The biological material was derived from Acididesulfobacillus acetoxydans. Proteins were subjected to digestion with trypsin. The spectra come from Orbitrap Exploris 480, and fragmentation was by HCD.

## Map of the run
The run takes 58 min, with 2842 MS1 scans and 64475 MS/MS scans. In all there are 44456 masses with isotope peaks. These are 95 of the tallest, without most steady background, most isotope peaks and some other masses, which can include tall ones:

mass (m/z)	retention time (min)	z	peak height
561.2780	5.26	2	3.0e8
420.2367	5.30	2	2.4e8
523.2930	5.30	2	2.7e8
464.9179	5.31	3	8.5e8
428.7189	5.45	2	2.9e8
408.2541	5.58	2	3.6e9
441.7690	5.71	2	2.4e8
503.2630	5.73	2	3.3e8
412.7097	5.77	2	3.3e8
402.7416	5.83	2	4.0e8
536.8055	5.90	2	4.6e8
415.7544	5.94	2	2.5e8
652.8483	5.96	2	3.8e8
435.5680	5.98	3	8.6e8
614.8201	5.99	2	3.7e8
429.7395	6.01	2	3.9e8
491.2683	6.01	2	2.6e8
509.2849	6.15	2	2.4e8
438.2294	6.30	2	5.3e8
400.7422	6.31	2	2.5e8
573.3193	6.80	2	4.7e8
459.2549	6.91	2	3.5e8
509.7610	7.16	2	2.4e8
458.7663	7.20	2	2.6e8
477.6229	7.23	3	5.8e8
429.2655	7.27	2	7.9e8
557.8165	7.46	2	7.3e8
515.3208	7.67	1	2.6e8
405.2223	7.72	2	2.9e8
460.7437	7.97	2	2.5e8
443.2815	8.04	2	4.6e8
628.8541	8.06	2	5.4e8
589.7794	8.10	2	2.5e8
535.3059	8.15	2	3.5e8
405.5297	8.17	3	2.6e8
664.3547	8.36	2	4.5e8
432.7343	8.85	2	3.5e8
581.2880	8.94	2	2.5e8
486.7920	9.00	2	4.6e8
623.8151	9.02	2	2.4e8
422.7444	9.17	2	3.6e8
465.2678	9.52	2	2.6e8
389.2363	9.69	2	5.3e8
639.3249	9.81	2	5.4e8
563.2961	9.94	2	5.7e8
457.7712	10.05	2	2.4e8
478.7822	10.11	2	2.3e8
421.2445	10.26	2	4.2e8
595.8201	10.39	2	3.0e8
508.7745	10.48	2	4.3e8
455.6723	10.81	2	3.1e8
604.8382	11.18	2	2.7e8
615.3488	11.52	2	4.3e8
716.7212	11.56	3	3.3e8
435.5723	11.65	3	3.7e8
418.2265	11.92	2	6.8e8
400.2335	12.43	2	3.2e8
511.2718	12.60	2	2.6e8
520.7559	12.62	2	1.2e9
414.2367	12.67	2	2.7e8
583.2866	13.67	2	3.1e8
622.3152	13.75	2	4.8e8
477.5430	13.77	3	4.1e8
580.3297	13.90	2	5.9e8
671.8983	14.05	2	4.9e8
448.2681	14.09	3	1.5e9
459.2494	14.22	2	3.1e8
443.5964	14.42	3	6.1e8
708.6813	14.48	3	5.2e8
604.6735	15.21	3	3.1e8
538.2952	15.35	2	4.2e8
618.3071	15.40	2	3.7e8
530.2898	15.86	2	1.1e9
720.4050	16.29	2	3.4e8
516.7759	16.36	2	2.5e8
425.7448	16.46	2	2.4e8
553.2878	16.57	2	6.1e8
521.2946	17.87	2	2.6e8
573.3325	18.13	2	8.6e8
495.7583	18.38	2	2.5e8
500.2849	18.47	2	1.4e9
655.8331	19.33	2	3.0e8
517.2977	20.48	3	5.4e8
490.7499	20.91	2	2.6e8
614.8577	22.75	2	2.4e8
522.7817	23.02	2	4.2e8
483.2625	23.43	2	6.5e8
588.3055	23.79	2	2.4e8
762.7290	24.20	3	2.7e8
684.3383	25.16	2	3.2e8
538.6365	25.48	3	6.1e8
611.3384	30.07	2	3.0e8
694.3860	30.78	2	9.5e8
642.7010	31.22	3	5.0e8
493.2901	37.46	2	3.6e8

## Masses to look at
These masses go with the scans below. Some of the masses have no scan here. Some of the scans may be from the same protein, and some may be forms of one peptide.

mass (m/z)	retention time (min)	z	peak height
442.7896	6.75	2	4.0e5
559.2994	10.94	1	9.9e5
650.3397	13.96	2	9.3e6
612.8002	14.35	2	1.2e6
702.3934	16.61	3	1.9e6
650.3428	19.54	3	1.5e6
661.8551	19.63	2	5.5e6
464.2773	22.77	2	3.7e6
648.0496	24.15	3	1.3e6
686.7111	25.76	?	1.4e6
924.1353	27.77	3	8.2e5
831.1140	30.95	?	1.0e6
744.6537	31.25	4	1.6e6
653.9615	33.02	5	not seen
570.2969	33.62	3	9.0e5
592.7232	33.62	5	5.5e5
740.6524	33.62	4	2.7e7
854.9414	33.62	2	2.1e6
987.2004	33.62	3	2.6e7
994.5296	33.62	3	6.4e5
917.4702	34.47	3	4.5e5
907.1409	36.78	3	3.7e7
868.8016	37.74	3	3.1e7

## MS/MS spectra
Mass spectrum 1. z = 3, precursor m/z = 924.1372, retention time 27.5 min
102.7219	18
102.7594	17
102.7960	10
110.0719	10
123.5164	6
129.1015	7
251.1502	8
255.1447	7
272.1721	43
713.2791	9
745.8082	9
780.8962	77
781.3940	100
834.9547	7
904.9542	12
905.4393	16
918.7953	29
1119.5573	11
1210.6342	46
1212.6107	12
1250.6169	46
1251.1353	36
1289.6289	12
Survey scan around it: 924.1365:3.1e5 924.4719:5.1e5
Fragment matches:
* 110.07 = immonium H
* 251.15 = b2
* 255.14 = y2-NH3
* 272.17 = y2
* 780.90 = y13++
* 781.39 = y13++ 13C
* 1210.63 = b10
* 1289.63 = b22-H2O++
Ranked matches:
1. HLLIFERGEDVRDEIYPESAEPR (uncertain)
Source protein: Heavy-metal chelation domain protein (DEACI_4112, A0A8S0WAA8), if the peptide is right

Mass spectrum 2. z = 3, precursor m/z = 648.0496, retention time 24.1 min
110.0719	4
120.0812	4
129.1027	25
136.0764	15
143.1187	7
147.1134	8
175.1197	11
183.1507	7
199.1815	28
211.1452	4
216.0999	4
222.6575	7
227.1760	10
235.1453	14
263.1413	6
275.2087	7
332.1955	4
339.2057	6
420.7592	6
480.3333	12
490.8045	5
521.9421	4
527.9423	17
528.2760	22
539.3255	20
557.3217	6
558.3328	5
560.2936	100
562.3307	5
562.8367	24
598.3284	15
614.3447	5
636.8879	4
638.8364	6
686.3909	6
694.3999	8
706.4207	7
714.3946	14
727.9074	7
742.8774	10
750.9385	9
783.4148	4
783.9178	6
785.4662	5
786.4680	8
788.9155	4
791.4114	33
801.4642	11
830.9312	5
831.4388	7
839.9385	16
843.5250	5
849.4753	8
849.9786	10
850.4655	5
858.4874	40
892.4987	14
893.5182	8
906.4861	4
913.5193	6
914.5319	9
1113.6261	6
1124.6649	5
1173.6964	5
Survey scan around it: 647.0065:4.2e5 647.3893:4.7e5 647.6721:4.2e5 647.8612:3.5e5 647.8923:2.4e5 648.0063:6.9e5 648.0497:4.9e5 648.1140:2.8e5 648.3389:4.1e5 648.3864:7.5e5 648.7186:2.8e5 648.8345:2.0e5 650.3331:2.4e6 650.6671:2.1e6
Fragment matches:
* 129.10 = y1-H2O
* 147.11 = y1
* 199.18 = a2
* 227.18 = b2
* 275.21 = y2
* 614.34 = b11++
* 636.89 = y11++
* 694.40 = y12++
* 750.94 = y13++
* 801.46 = y14++
* 849.48 = y15-H2O++
* 849.98 = y15-NH3++
* 858.49 = y15++
* 1173.70 = y10
Ranked matches:
1. LLNTLDVSQKDLDIVKK (secure)
Source protein: Penicillin binding protein transpeptidase domain (DEACI_0057, A0A8S0Y1E3)

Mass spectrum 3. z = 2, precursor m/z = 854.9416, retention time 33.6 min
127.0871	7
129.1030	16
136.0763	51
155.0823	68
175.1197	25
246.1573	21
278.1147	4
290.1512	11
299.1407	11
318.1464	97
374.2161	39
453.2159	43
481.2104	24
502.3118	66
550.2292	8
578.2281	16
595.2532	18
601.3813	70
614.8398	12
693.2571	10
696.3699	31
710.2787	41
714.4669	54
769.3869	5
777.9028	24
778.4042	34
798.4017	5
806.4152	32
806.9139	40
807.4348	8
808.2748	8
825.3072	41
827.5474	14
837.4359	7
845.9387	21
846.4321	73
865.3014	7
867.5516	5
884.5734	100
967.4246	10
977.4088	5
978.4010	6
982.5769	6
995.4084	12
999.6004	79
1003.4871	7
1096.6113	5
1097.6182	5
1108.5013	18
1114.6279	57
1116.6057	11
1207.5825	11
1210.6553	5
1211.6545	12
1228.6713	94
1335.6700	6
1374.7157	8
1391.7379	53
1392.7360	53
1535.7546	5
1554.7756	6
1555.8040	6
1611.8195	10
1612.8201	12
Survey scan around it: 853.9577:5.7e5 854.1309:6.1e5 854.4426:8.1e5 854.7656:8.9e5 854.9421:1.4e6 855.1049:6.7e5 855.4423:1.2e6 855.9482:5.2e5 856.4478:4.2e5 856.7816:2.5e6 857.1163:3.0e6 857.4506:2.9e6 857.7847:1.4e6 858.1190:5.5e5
Fragment matches:
* 127.09 = a2
* 136.08 = immonium Y
* 155.08 = b2
* 175.12 = y1
* 246.16 = y2
* 278.11 = int YN
* 290.15 = a3
* 318.15 = b3
* 374.22 = y3
* 453.22 = a4
* 481.21 = b4
* 502.31 = y4
* 578.23 = b5-NH3
* 595.25 = b5
* 601.38 = y5
* 614.84 = y11++
* 693.26 = b6-NH3
* 696.37 = y12++
* 710.28 = b6
* 714.47 = y6
* 769.39 = y13-NH3++
* 777.90 = y13++
* 778.40 = y13++ 13C
* 806.42 = y14++
* 806.91 = y14++ 13C
* 808.27 = b7-NH3
* 825.31 = b7
* 827.55 = y7
* 845.94 = precursor-H2O++
* 846.43 = precursor-NH3++
* 865.30 = b8-NH3
* 867.55 = y8-NH3
* 884.57 = y8
* 967.42 = a9
* 977.41 = b9-H2O
* 982.58 = y9-NH3
* 995.41 = b9
* 999.60 = y9
* 1096.61 = y10-H2O
* 1097.62 = y10-H2O 13C
* 1108.50 = b10
* 1114.63 = y10
* 1210.66 = y11-H2O
* 1211.65 = y11-NH3
* 1228.67 = y11
* 1335.67 = b12
* 1374.72 = y12-NH3
* 1391.74 = y12
* 1392.74 = y12 13C
* 1611.82 = y14
* 1612.82 = y14 13C
Ranked matches:
1. PGYYNDDGLIVKQAR (secure)
Source protein: Extracellular ligand-binding receptor (DEACI_0435, A0A8S0XAH4)

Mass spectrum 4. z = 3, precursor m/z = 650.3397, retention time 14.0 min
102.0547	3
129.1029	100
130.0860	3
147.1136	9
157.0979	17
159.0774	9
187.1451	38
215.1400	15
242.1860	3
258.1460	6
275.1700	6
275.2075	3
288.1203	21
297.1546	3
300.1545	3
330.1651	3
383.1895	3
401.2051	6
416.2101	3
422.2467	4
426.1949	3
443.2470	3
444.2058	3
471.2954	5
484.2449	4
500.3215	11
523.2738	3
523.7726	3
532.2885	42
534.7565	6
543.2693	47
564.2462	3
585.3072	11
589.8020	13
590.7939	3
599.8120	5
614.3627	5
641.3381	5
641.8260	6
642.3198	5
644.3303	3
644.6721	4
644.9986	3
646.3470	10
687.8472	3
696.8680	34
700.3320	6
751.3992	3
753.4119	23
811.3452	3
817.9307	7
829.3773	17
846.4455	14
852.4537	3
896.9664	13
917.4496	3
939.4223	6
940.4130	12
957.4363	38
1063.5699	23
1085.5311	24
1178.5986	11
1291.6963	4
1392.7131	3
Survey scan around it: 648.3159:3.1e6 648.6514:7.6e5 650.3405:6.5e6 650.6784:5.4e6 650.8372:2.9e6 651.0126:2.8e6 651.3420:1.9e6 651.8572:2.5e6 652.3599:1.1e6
Fragment matches:
* 102.05 = immonium E
* 129.10 = a2
* 130.09 = y1-NH3
* 147.11 = y1
* 157.10 = b2
* 159.08 = int TG
* 258.15 = b3
* 275.21 = y2
* 288.12 = int TGE
* 297.15 = b4-H2O
* 300.15 = int GEI
* 330.17 = int TID
* 401.21 = int TGEI
* 444.21 = b5
* 500.32 = y4
* 523.77 = y9-NH3++
* 532.29 = y9++
* 589.80 = y10++
* 614.36 = y5
* 644.67 = precursor-NH3+++
* 646.35 = y11++
* 696.87 = y12++
* 753.41 = y13++
* 817.93 = y14++
* 846.45 = y15++
* 896.97 = y16++
* 1063.57 = y9
* 1178.60 = y10
Ranked matches:
1. GVTGEITIDPNTHNPQKK (probable)
Source protein: Extracellular ligand-binding receptor (DEACI_0435, A0A8S0XAH4)
Looks chimeric with: TLKQEDYFGAK, 2+, precursor 650.34. Ions: b2 215.14, b4 471.30, y5 585.31, y6 700.33, y7 829.38, y8 957.44, y9 1085.53

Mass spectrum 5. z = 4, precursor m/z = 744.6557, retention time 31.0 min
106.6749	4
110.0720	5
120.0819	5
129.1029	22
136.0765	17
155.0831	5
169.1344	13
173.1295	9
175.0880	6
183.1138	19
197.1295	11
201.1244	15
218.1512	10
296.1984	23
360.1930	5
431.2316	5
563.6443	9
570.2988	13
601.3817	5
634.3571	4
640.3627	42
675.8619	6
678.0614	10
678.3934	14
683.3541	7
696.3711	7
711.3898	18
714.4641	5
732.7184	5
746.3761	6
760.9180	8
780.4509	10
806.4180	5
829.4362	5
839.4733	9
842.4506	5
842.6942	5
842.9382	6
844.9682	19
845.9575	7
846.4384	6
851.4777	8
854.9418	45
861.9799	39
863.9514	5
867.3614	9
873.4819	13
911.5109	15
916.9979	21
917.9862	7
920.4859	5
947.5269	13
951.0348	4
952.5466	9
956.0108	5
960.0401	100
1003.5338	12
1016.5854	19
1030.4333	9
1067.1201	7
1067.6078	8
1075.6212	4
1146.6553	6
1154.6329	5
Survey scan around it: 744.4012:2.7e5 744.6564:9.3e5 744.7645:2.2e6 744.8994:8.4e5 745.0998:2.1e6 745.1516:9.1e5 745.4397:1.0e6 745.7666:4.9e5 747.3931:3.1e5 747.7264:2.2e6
Fragment matches:
* 136.08 = immonium Y
* 570.30 = y15+++
* 601.38 = y5
* 634.36 = b11++
* 696.37 = y12++
* 711.39 = b13++
* 714.46 = y6
* 806.42 = y14++
* 839.47 = b8
* 846.44 = y15-NH3++
* 854.94 = y15++
* 952.55 = b9
* 1003.53 = y17-H2O++
* 1154.63 = b10
Ranked matches:
1. IKGTNPDLIW(+15.99)LPGYYNDDGLIVKQAR (uncertain)
Source protein: Extracellular ligand-binding receptor (DEACI_0435, A0A8S0XAH4), if the peptide is right

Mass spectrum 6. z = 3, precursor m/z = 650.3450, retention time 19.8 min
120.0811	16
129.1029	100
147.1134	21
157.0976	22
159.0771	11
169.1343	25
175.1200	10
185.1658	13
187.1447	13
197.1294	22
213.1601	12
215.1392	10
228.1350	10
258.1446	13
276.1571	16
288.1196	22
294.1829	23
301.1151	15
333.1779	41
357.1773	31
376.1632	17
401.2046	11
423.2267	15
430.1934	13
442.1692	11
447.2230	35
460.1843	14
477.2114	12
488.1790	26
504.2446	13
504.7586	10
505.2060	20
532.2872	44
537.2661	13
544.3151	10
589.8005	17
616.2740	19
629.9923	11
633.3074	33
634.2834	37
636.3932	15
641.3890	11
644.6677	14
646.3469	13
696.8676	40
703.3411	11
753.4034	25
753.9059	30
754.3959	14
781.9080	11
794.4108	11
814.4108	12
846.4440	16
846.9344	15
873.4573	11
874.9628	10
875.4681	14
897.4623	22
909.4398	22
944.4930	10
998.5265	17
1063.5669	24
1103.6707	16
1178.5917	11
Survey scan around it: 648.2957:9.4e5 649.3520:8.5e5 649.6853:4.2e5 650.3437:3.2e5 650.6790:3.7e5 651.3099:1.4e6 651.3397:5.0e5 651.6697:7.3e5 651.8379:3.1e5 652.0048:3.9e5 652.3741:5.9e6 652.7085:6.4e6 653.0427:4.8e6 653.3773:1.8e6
Same precursor as scan 4, but 6 min later. The peaks in common include that scan's y9, y9++, y10, y10++, y11++, y12++, y13++ and y15++.
Fragment matches:
* 129.10 = a2
* 147.11 = y1
* 157.10 = b2
* 258.14 = b3
* 288.12 = int TGE
* 401.20 = int TGEI
* 532.29 = y9++
* 589.80 = y10++
* 644.67 = precursor-NH3+++
* 646.35 = y11++
* 696.87 = y12++
* 753.40 = y13++
* 753.91 = y13++ 13C
* 846.44 = y15++
* 1063.57 = y9
* 1178.59 = y10
Ranked matches:
1. GVTGEITIDPNTHNPQKK (probable)
Source protein: Extracellular ligand-binding receptor (DEACI_0435, A0A8S0XAH4)
Looks chimeric with: M(+15.99)NKAELVAAVAEKTDMSK, 3+, precursor 651.33. Ions: b6 703.34, b8 873.46, y8 909.44, b9 944.49

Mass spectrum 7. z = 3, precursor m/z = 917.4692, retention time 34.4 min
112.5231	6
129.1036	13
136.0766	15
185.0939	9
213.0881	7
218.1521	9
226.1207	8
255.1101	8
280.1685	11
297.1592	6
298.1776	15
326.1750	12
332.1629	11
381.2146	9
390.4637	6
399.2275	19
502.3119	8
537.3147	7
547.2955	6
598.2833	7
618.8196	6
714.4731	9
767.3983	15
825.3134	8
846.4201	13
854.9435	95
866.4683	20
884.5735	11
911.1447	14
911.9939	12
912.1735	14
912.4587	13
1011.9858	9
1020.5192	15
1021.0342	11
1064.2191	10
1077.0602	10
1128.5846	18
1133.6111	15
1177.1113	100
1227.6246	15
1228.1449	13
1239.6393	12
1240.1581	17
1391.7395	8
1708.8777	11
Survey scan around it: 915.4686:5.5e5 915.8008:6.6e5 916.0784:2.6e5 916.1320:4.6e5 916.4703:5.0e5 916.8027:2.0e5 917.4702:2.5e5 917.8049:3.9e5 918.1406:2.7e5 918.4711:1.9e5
Fragment matches:
* 136.08 = immonium Y
* 255.11 = b3-H2O
* 326.18 = int PDL
* 399.23 = int DGLI
* 502.31 = y4
* 598.28 = b6
* 714.47 = y6
* 846.42 = y15-NH3++
* 854.94 = y15++
* 884.57 = y8
* 1020.52 = y17++
* 1077.06 = y18++
* 1133.61 = y19++
* 1239.64 = y21++
* 1391.74 = y12
* 1708.88 = y15
Ranked matches:
1. GTNPDLIW(+31.99)LPGYYNDDGLIVKQAR (uncertain)
Source protein: Extracellular ligand-binding receptor (DEACI_0435, A0A8S0XAH4), if the peptide is right

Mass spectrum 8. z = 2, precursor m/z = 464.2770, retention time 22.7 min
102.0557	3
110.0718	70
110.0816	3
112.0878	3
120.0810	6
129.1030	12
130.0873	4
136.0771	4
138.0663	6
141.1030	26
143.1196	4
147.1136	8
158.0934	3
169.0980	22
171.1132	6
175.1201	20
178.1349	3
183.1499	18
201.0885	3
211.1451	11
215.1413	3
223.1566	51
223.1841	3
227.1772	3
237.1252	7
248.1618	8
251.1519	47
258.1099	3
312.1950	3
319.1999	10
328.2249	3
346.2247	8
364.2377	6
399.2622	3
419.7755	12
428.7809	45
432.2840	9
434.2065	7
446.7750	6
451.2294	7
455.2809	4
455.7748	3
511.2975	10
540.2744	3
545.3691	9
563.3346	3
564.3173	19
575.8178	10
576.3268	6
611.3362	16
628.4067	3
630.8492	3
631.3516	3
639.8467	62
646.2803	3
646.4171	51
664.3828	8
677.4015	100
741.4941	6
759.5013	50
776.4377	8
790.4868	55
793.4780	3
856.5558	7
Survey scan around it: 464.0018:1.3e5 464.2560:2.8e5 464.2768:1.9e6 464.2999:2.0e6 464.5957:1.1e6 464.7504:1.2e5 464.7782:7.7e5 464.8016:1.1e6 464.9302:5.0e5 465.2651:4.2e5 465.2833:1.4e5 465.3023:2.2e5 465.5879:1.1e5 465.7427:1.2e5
Fragment matches:
* 102.06 = immonium E
* 110.07 = immonium H
* 112.09 = immonium R-NH3
* 120.08 = immonium F
* 158.09 = y1-NH3
* 175.12 = y1
* 223.16 = a2
* 227.18 = int LL
* 251.15 = b2
* 346.22 = b3-H2O
* 364.24 = b3
* 434.21 = y3-NH3
* 451.23 = y3
* 564.32 = y4
* 677.40 = y5
* 790.49 = y6
Ranked matches:
1. HLLIFER (secure)
Source protein: Heavy-metal chelation domain protein (DEACI_4112, A0A8S0WAA8)
Looks chimeric with: APLTLLATK, 2+, precursor 464.30. Ions: y1 147.11, b2 169.10, y2 248.16, y3 319.20, y4 432.28, y5 545.37, y6 646.42, y7 759.50, y8 856.56

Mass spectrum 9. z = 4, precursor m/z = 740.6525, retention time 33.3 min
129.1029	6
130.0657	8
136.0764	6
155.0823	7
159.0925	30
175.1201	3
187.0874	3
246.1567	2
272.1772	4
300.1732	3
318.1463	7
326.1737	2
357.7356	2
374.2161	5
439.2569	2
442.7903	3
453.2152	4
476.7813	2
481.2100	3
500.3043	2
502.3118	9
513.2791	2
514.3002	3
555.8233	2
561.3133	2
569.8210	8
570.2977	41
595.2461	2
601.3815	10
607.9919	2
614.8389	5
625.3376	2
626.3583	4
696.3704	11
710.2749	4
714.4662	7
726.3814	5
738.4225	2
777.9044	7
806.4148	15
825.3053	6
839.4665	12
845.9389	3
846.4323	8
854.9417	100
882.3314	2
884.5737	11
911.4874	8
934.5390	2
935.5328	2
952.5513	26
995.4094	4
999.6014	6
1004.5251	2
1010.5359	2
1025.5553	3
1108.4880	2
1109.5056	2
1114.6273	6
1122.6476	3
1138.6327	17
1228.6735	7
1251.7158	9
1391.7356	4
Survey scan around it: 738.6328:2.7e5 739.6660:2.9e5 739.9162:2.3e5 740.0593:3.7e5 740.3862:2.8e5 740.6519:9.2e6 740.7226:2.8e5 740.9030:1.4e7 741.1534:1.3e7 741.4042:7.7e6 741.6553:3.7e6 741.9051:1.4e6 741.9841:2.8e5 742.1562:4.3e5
Against scan 3, this peptide measures about 1250.71 Da heavier. The two peak together, so the shorter may have broken off the longer in the ion source. The peaks in common include scan 3's y9, y10, y11, y11++, y12, y12++, y13++ and y14++.
Fragment matches:
* 136.08 = immonium Y
* 155.08 = int PG
* 159.09 = immonium W
* 175.12 = y1
* 246.16 = y2
* 272.18 = int IW-CO
* 300.17 = int IW
* 318.15 = int PGY
* 326.17 = int PDL
* 357.74 = y6++
* 374.22 = y3
* 439.26 = int PDLI
* 442.79 = y8++
* 476.78 = b9++
* 481.21 = int PGYY
* 500.30 = y9++
* 502.31 = y4
* 514.30 = b5
* 569.82 = b10++
* 570.30 = y15+++
* 601.38 = y5
* 607.99 = y16+++
* 614.84 = y11++
* 625.34 = int PDLIW
* 626.36 = b11++
* 696.37 = y12++
* 714.47 = y6
* 726.38 = b7
* 738.42 = int PDLIWL
* 777.90 = y13++
* 806.41 = y14++
* 839.47 = b8
* 845.94 = y15-H2O++
* 846.43 = y15-NH3++
* 854.94 = y15++
* 884.57 = y8
* 911.49 = y16++
* 934.54 = b9-H2O
* 935.53 = b9-NH3
* 952.55 = b9
* 999.60 = y9
* 1004.53 = y17++
* 1114.63 = y10
* 1138.63 = b10
* 1228.67 = y11
* 1251.72 = b11
* 1391.74 = y12
Ranked matches:
1. IKGTNPDLIWLPGYYNDDGLIVKQAR (secure)
Source protein: Extracellular ligand-binding receptor (DEACI_0435, A0A8S0XAH4)

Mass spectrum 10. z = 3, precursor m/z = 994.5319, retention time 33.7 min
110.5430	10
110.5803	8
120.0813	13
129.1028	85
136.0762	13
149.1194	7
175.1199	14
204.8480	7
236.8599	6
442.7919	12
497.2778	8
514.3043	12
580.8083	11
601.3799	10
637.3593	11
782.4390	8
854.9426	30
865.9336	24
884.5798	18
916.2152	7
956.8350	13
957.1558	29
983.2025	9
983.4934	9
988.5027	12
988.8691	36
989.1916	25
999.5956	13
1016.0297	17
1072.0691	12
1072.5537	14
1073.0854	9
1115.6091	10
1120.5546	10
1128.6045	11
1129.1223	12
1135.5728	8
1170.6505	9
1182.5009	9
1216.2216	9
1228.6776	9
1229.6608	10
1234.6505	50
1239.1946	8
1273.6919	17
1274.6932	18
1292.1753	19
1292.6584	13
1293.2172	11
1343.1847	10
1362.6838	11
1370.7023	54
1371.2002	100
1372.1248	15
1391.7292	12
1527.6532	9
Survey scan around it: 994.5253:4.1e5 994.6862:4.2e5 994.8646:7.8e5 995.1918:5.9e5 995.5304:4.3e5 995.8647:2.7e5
Fragment matches: nothing assigned
Ranked matches: unassigned

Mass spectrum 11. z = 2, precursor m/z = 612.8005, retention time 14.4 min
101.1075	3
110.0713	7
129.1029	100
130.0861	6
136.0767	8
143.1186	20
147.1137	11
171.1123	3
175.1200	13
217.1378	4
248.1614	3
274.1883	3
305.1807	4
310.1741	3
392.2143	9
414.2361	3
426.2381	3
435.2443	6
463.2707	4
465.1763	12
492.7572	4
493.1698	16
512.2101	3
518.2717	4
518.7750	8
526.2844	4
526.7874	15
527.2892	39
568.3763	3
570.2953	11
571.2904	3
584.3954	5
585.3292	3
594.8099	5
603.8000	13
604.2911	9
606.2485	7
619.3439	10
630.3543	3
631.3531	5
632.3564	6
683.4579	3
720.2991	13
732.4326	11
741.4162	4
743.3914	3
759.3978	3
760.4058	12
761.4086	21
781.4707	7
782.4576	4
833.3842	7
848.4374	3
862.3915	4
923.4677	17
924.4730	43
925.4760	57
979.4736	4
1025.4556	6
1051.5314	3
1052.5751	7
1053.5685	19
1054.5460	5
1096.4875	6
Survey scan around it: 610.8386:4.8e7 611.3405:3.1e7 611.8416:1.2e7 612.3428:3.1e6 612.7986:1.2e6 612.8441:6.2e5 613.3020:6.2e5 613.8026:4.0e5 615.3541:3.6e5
Fragment matches:
* 101.11 = a1
* 129.10 = y1-H2O
* 130.09 = y1-NH3
* 136.08 = immonium Y
* 147.11 = y1
* 310.17 = y2
* 570.30 = y4
* 603.80 = precursor-H2O++
* 604.29 = precursor-NH3++
* 862.39 = y6
* 1025.46 = y7
* 1096.49 = y8
Ranked matches:
1. KAYYEPYYK (probable)
Source protein: Penicillin binding protein transpeptidase domain (DEACI_0057, A0A8S0Y1E3)

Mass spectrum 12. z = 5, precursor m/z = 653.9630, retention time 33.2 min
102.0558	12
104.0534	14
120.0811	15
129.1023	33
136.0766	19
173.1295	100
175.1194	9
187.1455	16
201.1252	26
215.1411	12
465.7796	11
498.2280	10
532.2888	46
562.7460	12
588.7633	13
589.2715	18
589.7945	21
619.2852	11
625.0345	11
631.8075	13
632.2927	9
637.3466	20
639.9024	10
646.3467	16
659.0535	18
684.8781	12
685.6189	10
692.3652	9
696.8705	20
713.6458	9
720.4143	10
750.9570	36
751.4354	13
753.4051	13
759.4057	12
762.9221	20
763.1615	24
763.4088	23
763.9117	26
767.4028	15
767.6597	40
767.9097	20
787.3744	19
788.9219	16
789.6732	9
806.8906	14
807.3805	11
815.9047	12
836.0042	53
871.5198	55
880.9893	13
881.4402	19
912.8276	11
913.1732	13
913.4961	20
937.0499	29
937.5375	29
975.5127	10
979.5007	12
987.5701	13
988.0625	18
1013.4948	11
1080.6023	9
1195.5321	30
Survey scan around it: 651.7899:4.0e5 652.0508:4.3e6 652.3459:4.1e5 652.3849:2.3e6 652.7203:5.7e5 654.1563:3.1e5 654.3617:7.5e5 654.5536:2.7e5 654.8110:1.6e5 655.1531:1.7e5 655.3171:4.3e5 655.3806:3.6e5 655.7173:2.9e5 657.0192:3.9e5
Relative to scan 6, the neutral mass is about 1316.77 Da heavier. Shared peaks include that scan's y9++, y10++, y11++, y12++ and y13++.
Fragment matches:
* 102.06 = immonium E
* 120.08 = immonium F
* 129.10 = y1-H2O
* 187.15 = a2
* 215.14 = b2
* 532.29 = y9++
* 589.79 = y10++
* 637.35 = y11-H2O++
* 646.35 = y11++
* 696.87 = y12++
* 751.44 = y6
* 753.41 = y13++
* 767.40 = b22+++
* 880.99 = b17++
* 913.50 = y25+++
* 937.54 = b18++
* 988.06 = b19++
Ranked matches:
1. ITAELDKLTGFKGVTGEITIDPNTHNPQKK (probable)
Source protein: Extracellular ligand-binding receptor (DEACI_0435, A0A8S0XAH4)

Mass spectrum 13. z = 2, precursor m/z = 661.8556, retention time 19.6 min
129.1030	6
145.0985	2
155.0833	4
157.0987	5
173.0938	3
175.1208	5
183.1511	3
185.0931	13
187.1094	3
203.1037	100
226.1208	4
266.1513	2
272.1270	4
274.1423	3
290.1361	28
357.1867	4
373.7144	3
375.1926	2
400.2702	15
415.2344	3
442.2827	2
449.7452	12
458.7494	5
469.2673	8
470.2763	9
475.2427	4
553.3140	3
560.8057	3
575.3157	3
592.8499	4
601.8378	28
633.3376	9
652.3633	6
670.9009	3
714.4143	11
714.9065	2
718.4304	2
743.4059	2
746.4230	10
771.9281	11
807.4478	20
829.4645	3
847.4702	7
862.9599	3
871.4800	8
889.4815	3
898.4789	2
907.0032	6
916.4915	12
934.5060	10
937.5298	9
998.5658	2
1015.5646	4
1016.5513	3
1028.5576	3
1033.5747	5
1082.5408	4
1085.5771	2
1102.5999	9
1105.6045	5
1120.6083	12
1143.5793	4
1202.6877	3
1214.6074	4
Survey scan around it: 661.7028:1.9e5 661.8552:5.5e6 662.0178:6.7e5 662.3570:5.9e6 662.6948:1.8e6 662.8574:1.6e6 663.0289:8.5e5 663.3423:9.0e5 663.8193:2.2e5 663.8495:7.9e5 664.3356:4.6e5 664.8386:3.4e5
Fragment matches:
* 185.09 = y2-H2O
* 187.11 = int SV
* 203.10 = y2
* 272.13 = y3-H2O
* 274.14 = int SVS
* 290.14 = y3
* 357.19 = b4
* 373.71 = b7++
* 415.23 = b8-H2O++
* 442.28 = a5
* 458.75 = b9-H2O++
* 470.28 = b5
* 560.81 = b11++
* 633.34 = b6
* 718.43 = a7
* 746.42 = b7
* 829.46 = b8-H2O
* 847.47 = b8
* 916.49 = b9-H2O
* 934.51 = b9
* 1015.56 = b10-H2O
* 1016.55 = b10-NH3
* 1033.57 = b10
* 1102.60 = b11-H2O
* 1120.61 = b11
Ranked matches:
1. NGKGIYLTSVSPS (secure)
Source protein: Extracellular ligand-binding receptor (DEACI_0435, A0A8S0XAH4)

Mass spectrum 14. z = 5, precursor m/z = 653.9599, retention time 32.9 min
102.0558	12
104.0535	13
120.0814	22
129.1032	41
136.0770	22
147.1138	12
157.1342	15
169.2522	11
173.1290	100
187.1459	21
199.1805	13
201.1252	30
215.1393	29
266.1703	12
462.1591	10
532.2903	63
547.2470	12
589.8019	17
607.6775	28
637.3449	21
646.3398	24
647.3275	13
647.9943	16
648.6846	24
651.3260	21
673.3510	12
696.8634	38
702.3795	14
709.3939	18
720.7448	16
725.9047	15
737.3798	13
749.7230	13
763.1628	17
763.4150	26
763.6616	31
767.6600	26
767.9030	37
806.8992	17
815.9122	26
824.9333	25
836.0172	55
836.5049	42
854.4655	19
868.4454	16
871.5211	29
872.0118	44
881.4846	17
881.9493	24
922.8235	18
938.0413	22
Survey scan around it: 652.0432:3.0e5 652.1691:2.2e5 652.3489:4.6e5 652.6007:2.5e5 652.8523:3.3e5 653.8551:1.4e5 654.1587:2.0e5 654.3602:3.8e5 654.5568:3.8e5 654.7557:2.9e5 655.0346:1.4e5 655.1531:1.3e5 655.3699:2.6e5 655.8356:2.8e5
Same precursor as scan 12 and at about the same time. Shared peaks include scan 12's b2, y9++, y10++, y11++ and y12++.
Fragment matches:
* 102.06 = immonium E
* 120.08 = immonium F
* 129.10 = y1-H2O
* 147.11 = y1
* 187.15 = a2
* 215.14 = b2
* 532.29 = y9++
* 589.80 = y10++
* 637.34 = y11-H2O++
* 646.34 = y11++
* 696.86 = y12++
* 922.82 = b26+++
Ranked matches:
1. ITAELDKLTGFKGVTGEITIDPNTHNPQKK (uncertain)
Source protein: Extracellular ligand-binding receptor (DEACI_0435, A0A8S0XAH4), if the peptide is right

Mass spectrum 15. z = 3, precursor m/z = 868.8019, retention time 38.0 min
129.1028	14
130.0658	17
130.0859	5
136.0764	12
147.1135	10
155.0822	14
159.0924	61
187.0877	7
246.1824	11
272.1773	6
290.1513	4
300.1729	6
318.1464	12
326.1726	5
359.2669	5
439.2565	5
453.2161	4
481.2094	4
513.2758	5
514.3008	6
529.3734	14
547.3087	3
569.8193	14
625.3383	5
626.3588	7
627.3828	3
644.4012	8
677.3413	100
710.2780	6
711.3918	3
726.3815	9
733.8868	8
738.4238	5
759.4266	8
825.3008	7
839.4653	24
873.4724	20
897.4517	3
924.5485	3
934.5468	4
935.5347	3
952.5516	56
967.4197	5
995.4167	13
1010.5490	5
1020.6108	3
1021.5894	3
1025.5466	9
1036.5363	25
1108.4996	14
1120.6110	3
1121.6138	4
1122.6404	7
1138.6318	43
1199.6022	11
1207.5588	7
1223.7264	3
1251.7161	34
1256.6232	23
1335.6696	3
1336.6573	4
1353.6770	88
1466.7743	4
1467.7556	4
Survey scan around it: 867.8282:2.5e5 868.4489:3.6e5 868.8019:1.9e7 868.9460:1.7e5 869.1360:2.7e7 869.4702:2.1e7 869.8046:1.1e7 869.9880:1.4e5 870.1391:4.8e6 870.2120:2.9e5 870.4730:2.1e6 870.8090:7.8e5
Against scan 9, this peptide measures about 355.20 Da lighter. The peaks in common include that scan's b5, b7, b8, b9, b10, b10++, b11 and b11++. Shifted by that mass: that scan's y4 to 147.11 (y1 here), y5 to 246.18 (y2 here), y6 to 359.27 (y3 here), y8 to 529.37 (y5 here), y9 to 644.40 (y6 here).
Fragment matches:
* 129.10 = y1-H2O
* 130.09 = y1-NH3
* 136.08 = immonium Y
* 147.11 = y1
* 155.08 = int PG
* 159.09 = immonium W
* 246.18 = y2
* 272.18 = int IW-CO
* 300.17 = int IW
* 318.15 = int PGY
* 326.17 = int PDL
* 359.27 = y3
* 439.26 = int PDLI
* 481.21 = int PGYY
* 514.30 = b5
* 529.37 = y5
* 569.82 = b10++
* 625.34 = int PDLIW
* 626.36 = b11++
* 644.40 = y6
* 677.34 = y12++
* 710.28 = int PGYYND
* 726.38 = b7
* 733.89 = y13++
* 738.42 = int PDLIWL
* 759.43 = y7
* 839.47 = b8
* 873.47 = y8
* 934.55 = b9-H2O
* 952.55 = b9
* 1036.54 = y9
* 1120.61 = b10-H2O
* 1121.61 = b10-NH3
* 1138.63 = b10
* 1199.60 = y10
* 1223.73 = a11
* 1251.72 = b11
* 1256.62 = y11
* 1335.67 = y12-H2O
* 1336.66 = y12-NH3
* 1353.68 = y12
Ranked matches:
1. IKGTNPDLIWLPGYYNDDGLIVK (secure)
Source protein: Extracellular ligand-binding receptor (DEACI_0435, A0A8S0XAH4)

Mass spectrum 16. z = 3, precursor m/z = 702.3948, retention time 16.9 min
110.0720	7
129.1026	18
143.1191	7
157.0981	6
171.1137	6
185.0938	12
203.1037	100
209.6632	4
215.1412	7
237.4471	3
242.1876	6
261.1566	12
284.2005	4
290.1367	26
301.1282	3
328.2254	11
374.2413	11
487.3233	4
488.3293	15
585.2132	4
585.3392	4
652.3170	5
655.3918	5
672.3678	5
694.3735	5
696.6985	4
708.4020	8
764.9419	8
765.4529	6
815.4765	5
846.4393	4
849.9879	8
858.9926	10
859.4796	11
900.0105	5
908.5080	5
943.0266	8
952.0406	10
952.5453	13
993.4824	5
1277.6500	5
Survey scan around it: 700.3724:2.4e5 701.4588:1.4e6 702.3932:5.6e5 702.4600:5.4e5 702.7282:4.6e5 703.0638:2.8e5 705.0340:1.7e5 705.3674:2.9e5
Compared with scan 13, this peptide measures about 782.47 Da heavier. The peaks in common include that scan's y2 and y3. Moved by the same mass, divided by the ion's charge: that scan's b7++ to 764.94 (b14++ here), b11++ to 952.04 (b18++ here).
Fragment matches:
* 143.12 = a2
* 171.11 = b2
* 185.09 = y2-H2O
* 203.10 = y2
* 215.14 = int LT
* 242.19 = int IK
* 284.20 = b3
* 290.14 = y3
* 655.39 = b6
* 672.37 = y7-H2O
* 708.40 = b13++
* 764.94 = b14++
* 765.45 = b7-H2O
* 815.48 = b15++
* 849.99 = b16-H2O++
* 858.99 = b16++
* 900.01 = b17-NH3++
* 943.03 = b18-H2O++
* 952.04 = b18++
* 952.55 = b18++ 13C
Ranked matches:
1. AVIKENKNGKGIYLTSVSPS (probable)
Source protein: Extracellular ligand-binding receptor (DEACI_0435, A0A8S0XAH4)

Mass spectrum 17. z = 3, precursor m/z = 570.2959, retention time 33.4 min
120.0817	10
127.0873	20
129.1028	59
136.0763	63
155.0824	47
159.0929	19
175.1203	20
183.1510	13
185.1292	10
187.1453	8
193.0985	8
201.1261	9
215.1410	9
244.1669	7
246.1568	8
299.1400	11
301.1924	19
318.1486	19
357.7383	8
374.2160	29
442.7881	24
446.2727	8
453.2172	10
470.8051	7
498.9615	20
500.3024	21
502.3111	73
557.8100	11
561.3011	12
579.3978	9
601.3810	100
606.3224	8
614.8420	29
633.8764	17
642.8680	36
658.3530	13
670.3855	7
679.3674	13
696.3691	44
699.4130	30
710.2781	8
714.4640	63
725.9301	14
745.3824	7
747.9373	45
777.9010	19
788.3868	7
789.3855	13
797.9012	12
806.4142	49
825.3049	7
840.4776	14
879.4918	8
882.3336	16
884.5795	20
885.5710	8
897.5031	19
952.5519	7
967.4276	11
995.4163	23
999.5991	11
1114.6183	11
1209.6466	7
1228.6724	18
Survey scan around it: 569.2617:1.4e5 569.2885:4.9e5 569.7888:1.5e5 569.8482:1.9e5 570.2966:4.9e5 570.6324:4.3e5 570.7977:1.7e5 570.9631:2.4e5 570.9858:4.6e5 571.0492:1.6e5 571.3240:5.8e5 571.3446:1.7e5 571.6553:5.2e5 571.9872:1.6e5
The same neutral mass as scan 3, in a different charge state and at about the same time. The peaks in common include that scan's y8, y9, y10, y11, y11++, y12++, y13++ and y14++.
Fragment matches:
* 127.09 = a2
* 136.08 = immonium Y
* 155.08 = b2
* 175.12 = y1
* 246.16 = y2
* 301.19 = y5++
* 318.15 = b3
* 357.74 = y6++
* 374.22 = y3
* 442.79 = y8++
* 500.30 = y9++
* 502.31 = y4
* 557.81 = y10++
* 601.38 = y5
* 606.32 = y11-NH3++
* 614.84 = y11++
* 696.37 = y12++
* 710.28 = b6
* 714.46 = y6
* 777.90 = y13++
* 797.90 = y14-NH3++
* 806.41 = y14++
* 825.30 = b7
* 882.33 = b8
* 884.58 = y8
* 995.42 = b9
* 999.60 = y9
* 1114.62 = y10
* 1228.67 = y11
Ranked matches:
1. PGYYNDDGLIVKQAR (secure)
Source protein: Extracellular ligand-binding receptor (DEACI_0435, A0A8S0XAH4)

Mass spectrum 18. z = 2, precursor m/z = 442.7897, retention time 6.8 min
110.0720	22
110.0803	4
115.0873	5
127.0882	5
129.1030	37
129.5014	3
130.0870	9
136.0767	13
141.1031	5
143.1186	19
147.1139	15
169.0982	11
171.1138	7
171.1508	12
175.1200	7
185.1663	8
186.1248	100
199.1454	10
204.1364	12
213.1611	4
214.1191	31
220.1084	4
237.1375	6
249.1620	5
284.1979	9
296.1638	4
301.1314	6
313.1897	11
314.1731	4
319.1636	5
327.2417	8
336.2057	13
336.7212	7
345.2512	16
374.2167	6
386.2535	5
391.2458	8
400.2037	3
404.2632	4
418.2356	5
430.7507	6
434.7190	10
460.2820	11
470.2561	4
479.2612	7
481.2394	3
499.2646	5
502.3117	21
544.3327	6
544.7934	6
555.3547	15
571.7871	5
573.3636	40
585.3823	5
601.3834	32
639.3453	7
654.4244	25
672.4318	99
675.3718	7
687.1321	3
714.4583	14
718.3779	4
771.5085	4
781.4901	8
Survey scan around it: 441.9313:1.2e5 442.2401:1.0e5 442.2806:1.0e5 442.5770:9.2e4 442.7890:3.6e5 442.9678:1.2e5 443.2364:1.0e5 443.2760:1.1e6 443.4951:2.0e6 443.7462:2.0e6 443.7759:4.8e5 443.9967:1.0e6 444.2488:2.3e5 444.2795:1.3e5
Compared with scan 17, the neutral mass is about 824.30 Da lighter. Shared peaks include scan 17's y1, y3, y4, y5 and y6. Moved by the same mass: that scan's b9 to 171.11 (b2 here).
Fragment matches:
* 143.12 = a2
* 171.11 = b2
* 175.12 = y1
* 284.20 = b3
* 374.22 = y3
* 502.31 = y4
* 601.38 = y5
* 714.46 = y6
Ranked matches:
1. GLIVKQAR (favoured)
Source protein: Extracellular ligand-binding receptor (DEACI_0435, A0A8S0XAH4), if the peptide is right

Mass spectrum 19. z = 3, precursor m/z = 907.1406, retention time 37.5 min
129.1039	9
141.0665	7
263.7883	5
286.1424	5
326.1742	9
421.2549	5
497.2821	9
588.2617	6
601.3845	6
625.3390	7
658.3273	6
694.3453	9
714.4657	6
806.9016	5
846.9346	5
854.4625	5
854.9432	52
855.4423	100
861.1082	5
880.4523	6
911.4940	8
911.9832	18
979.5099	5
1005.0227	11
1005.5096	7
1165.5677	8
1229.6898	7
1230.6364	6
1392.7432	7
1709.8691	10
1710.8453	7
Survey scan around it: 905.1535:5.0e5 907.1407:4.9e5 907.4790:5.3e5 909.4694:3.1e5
Fragment matches:
* 141.07 = b2-H2O
* 286.14 = int DGL
* 326.17 = int PDL
* 601.38 = y5
* 625.34 = int PDLIW
* 694.35 = b7-NH3
* 714.47 = y6
* 806.90 = y14++
* 846.93 = y15-NH3++
* 855.44 = y15++
* 911.98 = y16++
* 1005.02 = y17++
* 1392.74 = y12
* 1709.87 = y15
Ranked matches:
1. GTNPDLIWLPGYYN(+0.98)DDGLIVKQAR (favoured)
Source protein: Extracellular ligand-binding receptor (DEACI_0435, A0A8S0XAH4), if the peptide is right

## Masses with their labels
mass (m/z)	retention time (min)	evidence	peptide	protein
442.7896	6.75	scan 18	GLIVKQAR (uncertain)	Extracellular ligand-binding receptor (A0A8S0XAH4), if the peptide is right
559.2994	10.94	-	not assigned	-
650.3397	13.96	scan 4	GVTGEITIDPNTHNPQKK	Extracellular ligand-binding receptor (A0A8S0XAH4)
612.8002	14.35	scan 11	KAYYEPYYK	Penicillin binding protein transpeptidase domain (A0A8S0Y1E3)
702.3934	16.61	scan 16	AVIKENKNGKGIYLTSVSPS	Extracellular ligand-binding receptor (A0A8S0XAH4)
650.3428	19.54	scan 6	GVTGEITIDPNTHNPQKK	Extracellular ligand-binding receptor (A0A8S0XAH4)
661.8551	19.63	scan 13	NGKGIYLTSVSPS	Extracellular ligand-binding receptor (A0A8S0XAH4)
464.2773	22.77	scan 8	HLLIFER	Heavy-metal chelation domain protein (A0A8S0WAA8)
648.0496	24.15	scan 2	LLNTLDVSQKDLDIVKK	Penicillin binding protein transpeptidase domain (A0A8S0Y1E3)
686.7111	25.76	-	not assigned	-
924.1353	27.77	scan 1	HLLIFERGEDVRDEIYPESAEPR (uncertain)	Heavy-metal chelation domain protein (A0A8S0WAA8), if the peptide is right
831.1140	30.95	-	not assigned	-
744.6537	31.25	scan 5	IKGTNPDLIW(+15.99)LPGYYNDDGLIVKQAR (only a guess)	Extracellular ligand-binding receptor (A0A8S0XAH4), if the peptide is right
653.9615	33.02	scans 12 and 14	ITAELDKLTGFKGVTGEITIDPNTHNPQKK	Extracellular ligand-binding receptor (A0A8S0XAH4)
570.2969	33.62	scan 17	PGYYNDDGLIVKQAR	Extracellular ligand-binding receptor (A0A8S0XAH4)
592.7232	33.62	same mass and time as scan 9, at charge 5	IKGTNPDLIWLPGYYNDDGLIVKQAR	Extracellular ligand-binding receptor (A0A8S0XAH4)
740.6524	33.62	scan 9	IKGTNPDLIWLPGYYNDDGLIVKQAR	Extracellular ligand-binding receptor (A0A8S0XAH4)
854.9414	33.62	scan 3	PGYYNDDGLIVKQAR	Extracellular ligand-binding receptor (A0A8S0XAH4)
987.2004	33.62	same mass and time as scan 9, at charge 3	IKGTNPDLIWLPGYYNDDGLIVKQAR	Extracellular ligand-binding receptor (A0A8S0XAH4)
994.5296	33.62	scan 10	not assigned	-
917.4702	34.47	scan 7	GTNPDLIW(+31.99)LPGYYNDDGLIVKQAR (only a guess)	Extracellular ligand-binding receptor (A0A8S0XAH4), if the peptide is right
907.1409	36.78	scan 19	GTNPDLIWLPGYYN(+0.98)DDGLIVKQAR (uncertain)	Extracellular ligand-binding receptor (A0A8S0XAH4), if the peptide is right
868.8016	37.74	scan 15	IKGTNPDLIWLPGYYNDDGLIVK	Extracellular ligand-binding receptor (A0A8S0XAH4)

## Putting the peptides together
- Scans 2 and 11: 2 peptides of Penicillin binding protein transpeptidase domain (DEACI_0057, A0A8S0Y1E3). These scans cover residues 464-472 and 587-603 of its 691 residues.
- Scans 3, 4, 6, 9, 12, 13, 15, 16 and 17: 7 peptides of Extracellular ligand-binding receptor (DEACI_0435, A0A8S0XAH4). These scans cover residues 228-253 and 341-390 of its 390 residues. Scans 5, 7, 14, 18 and 19 may belong here too.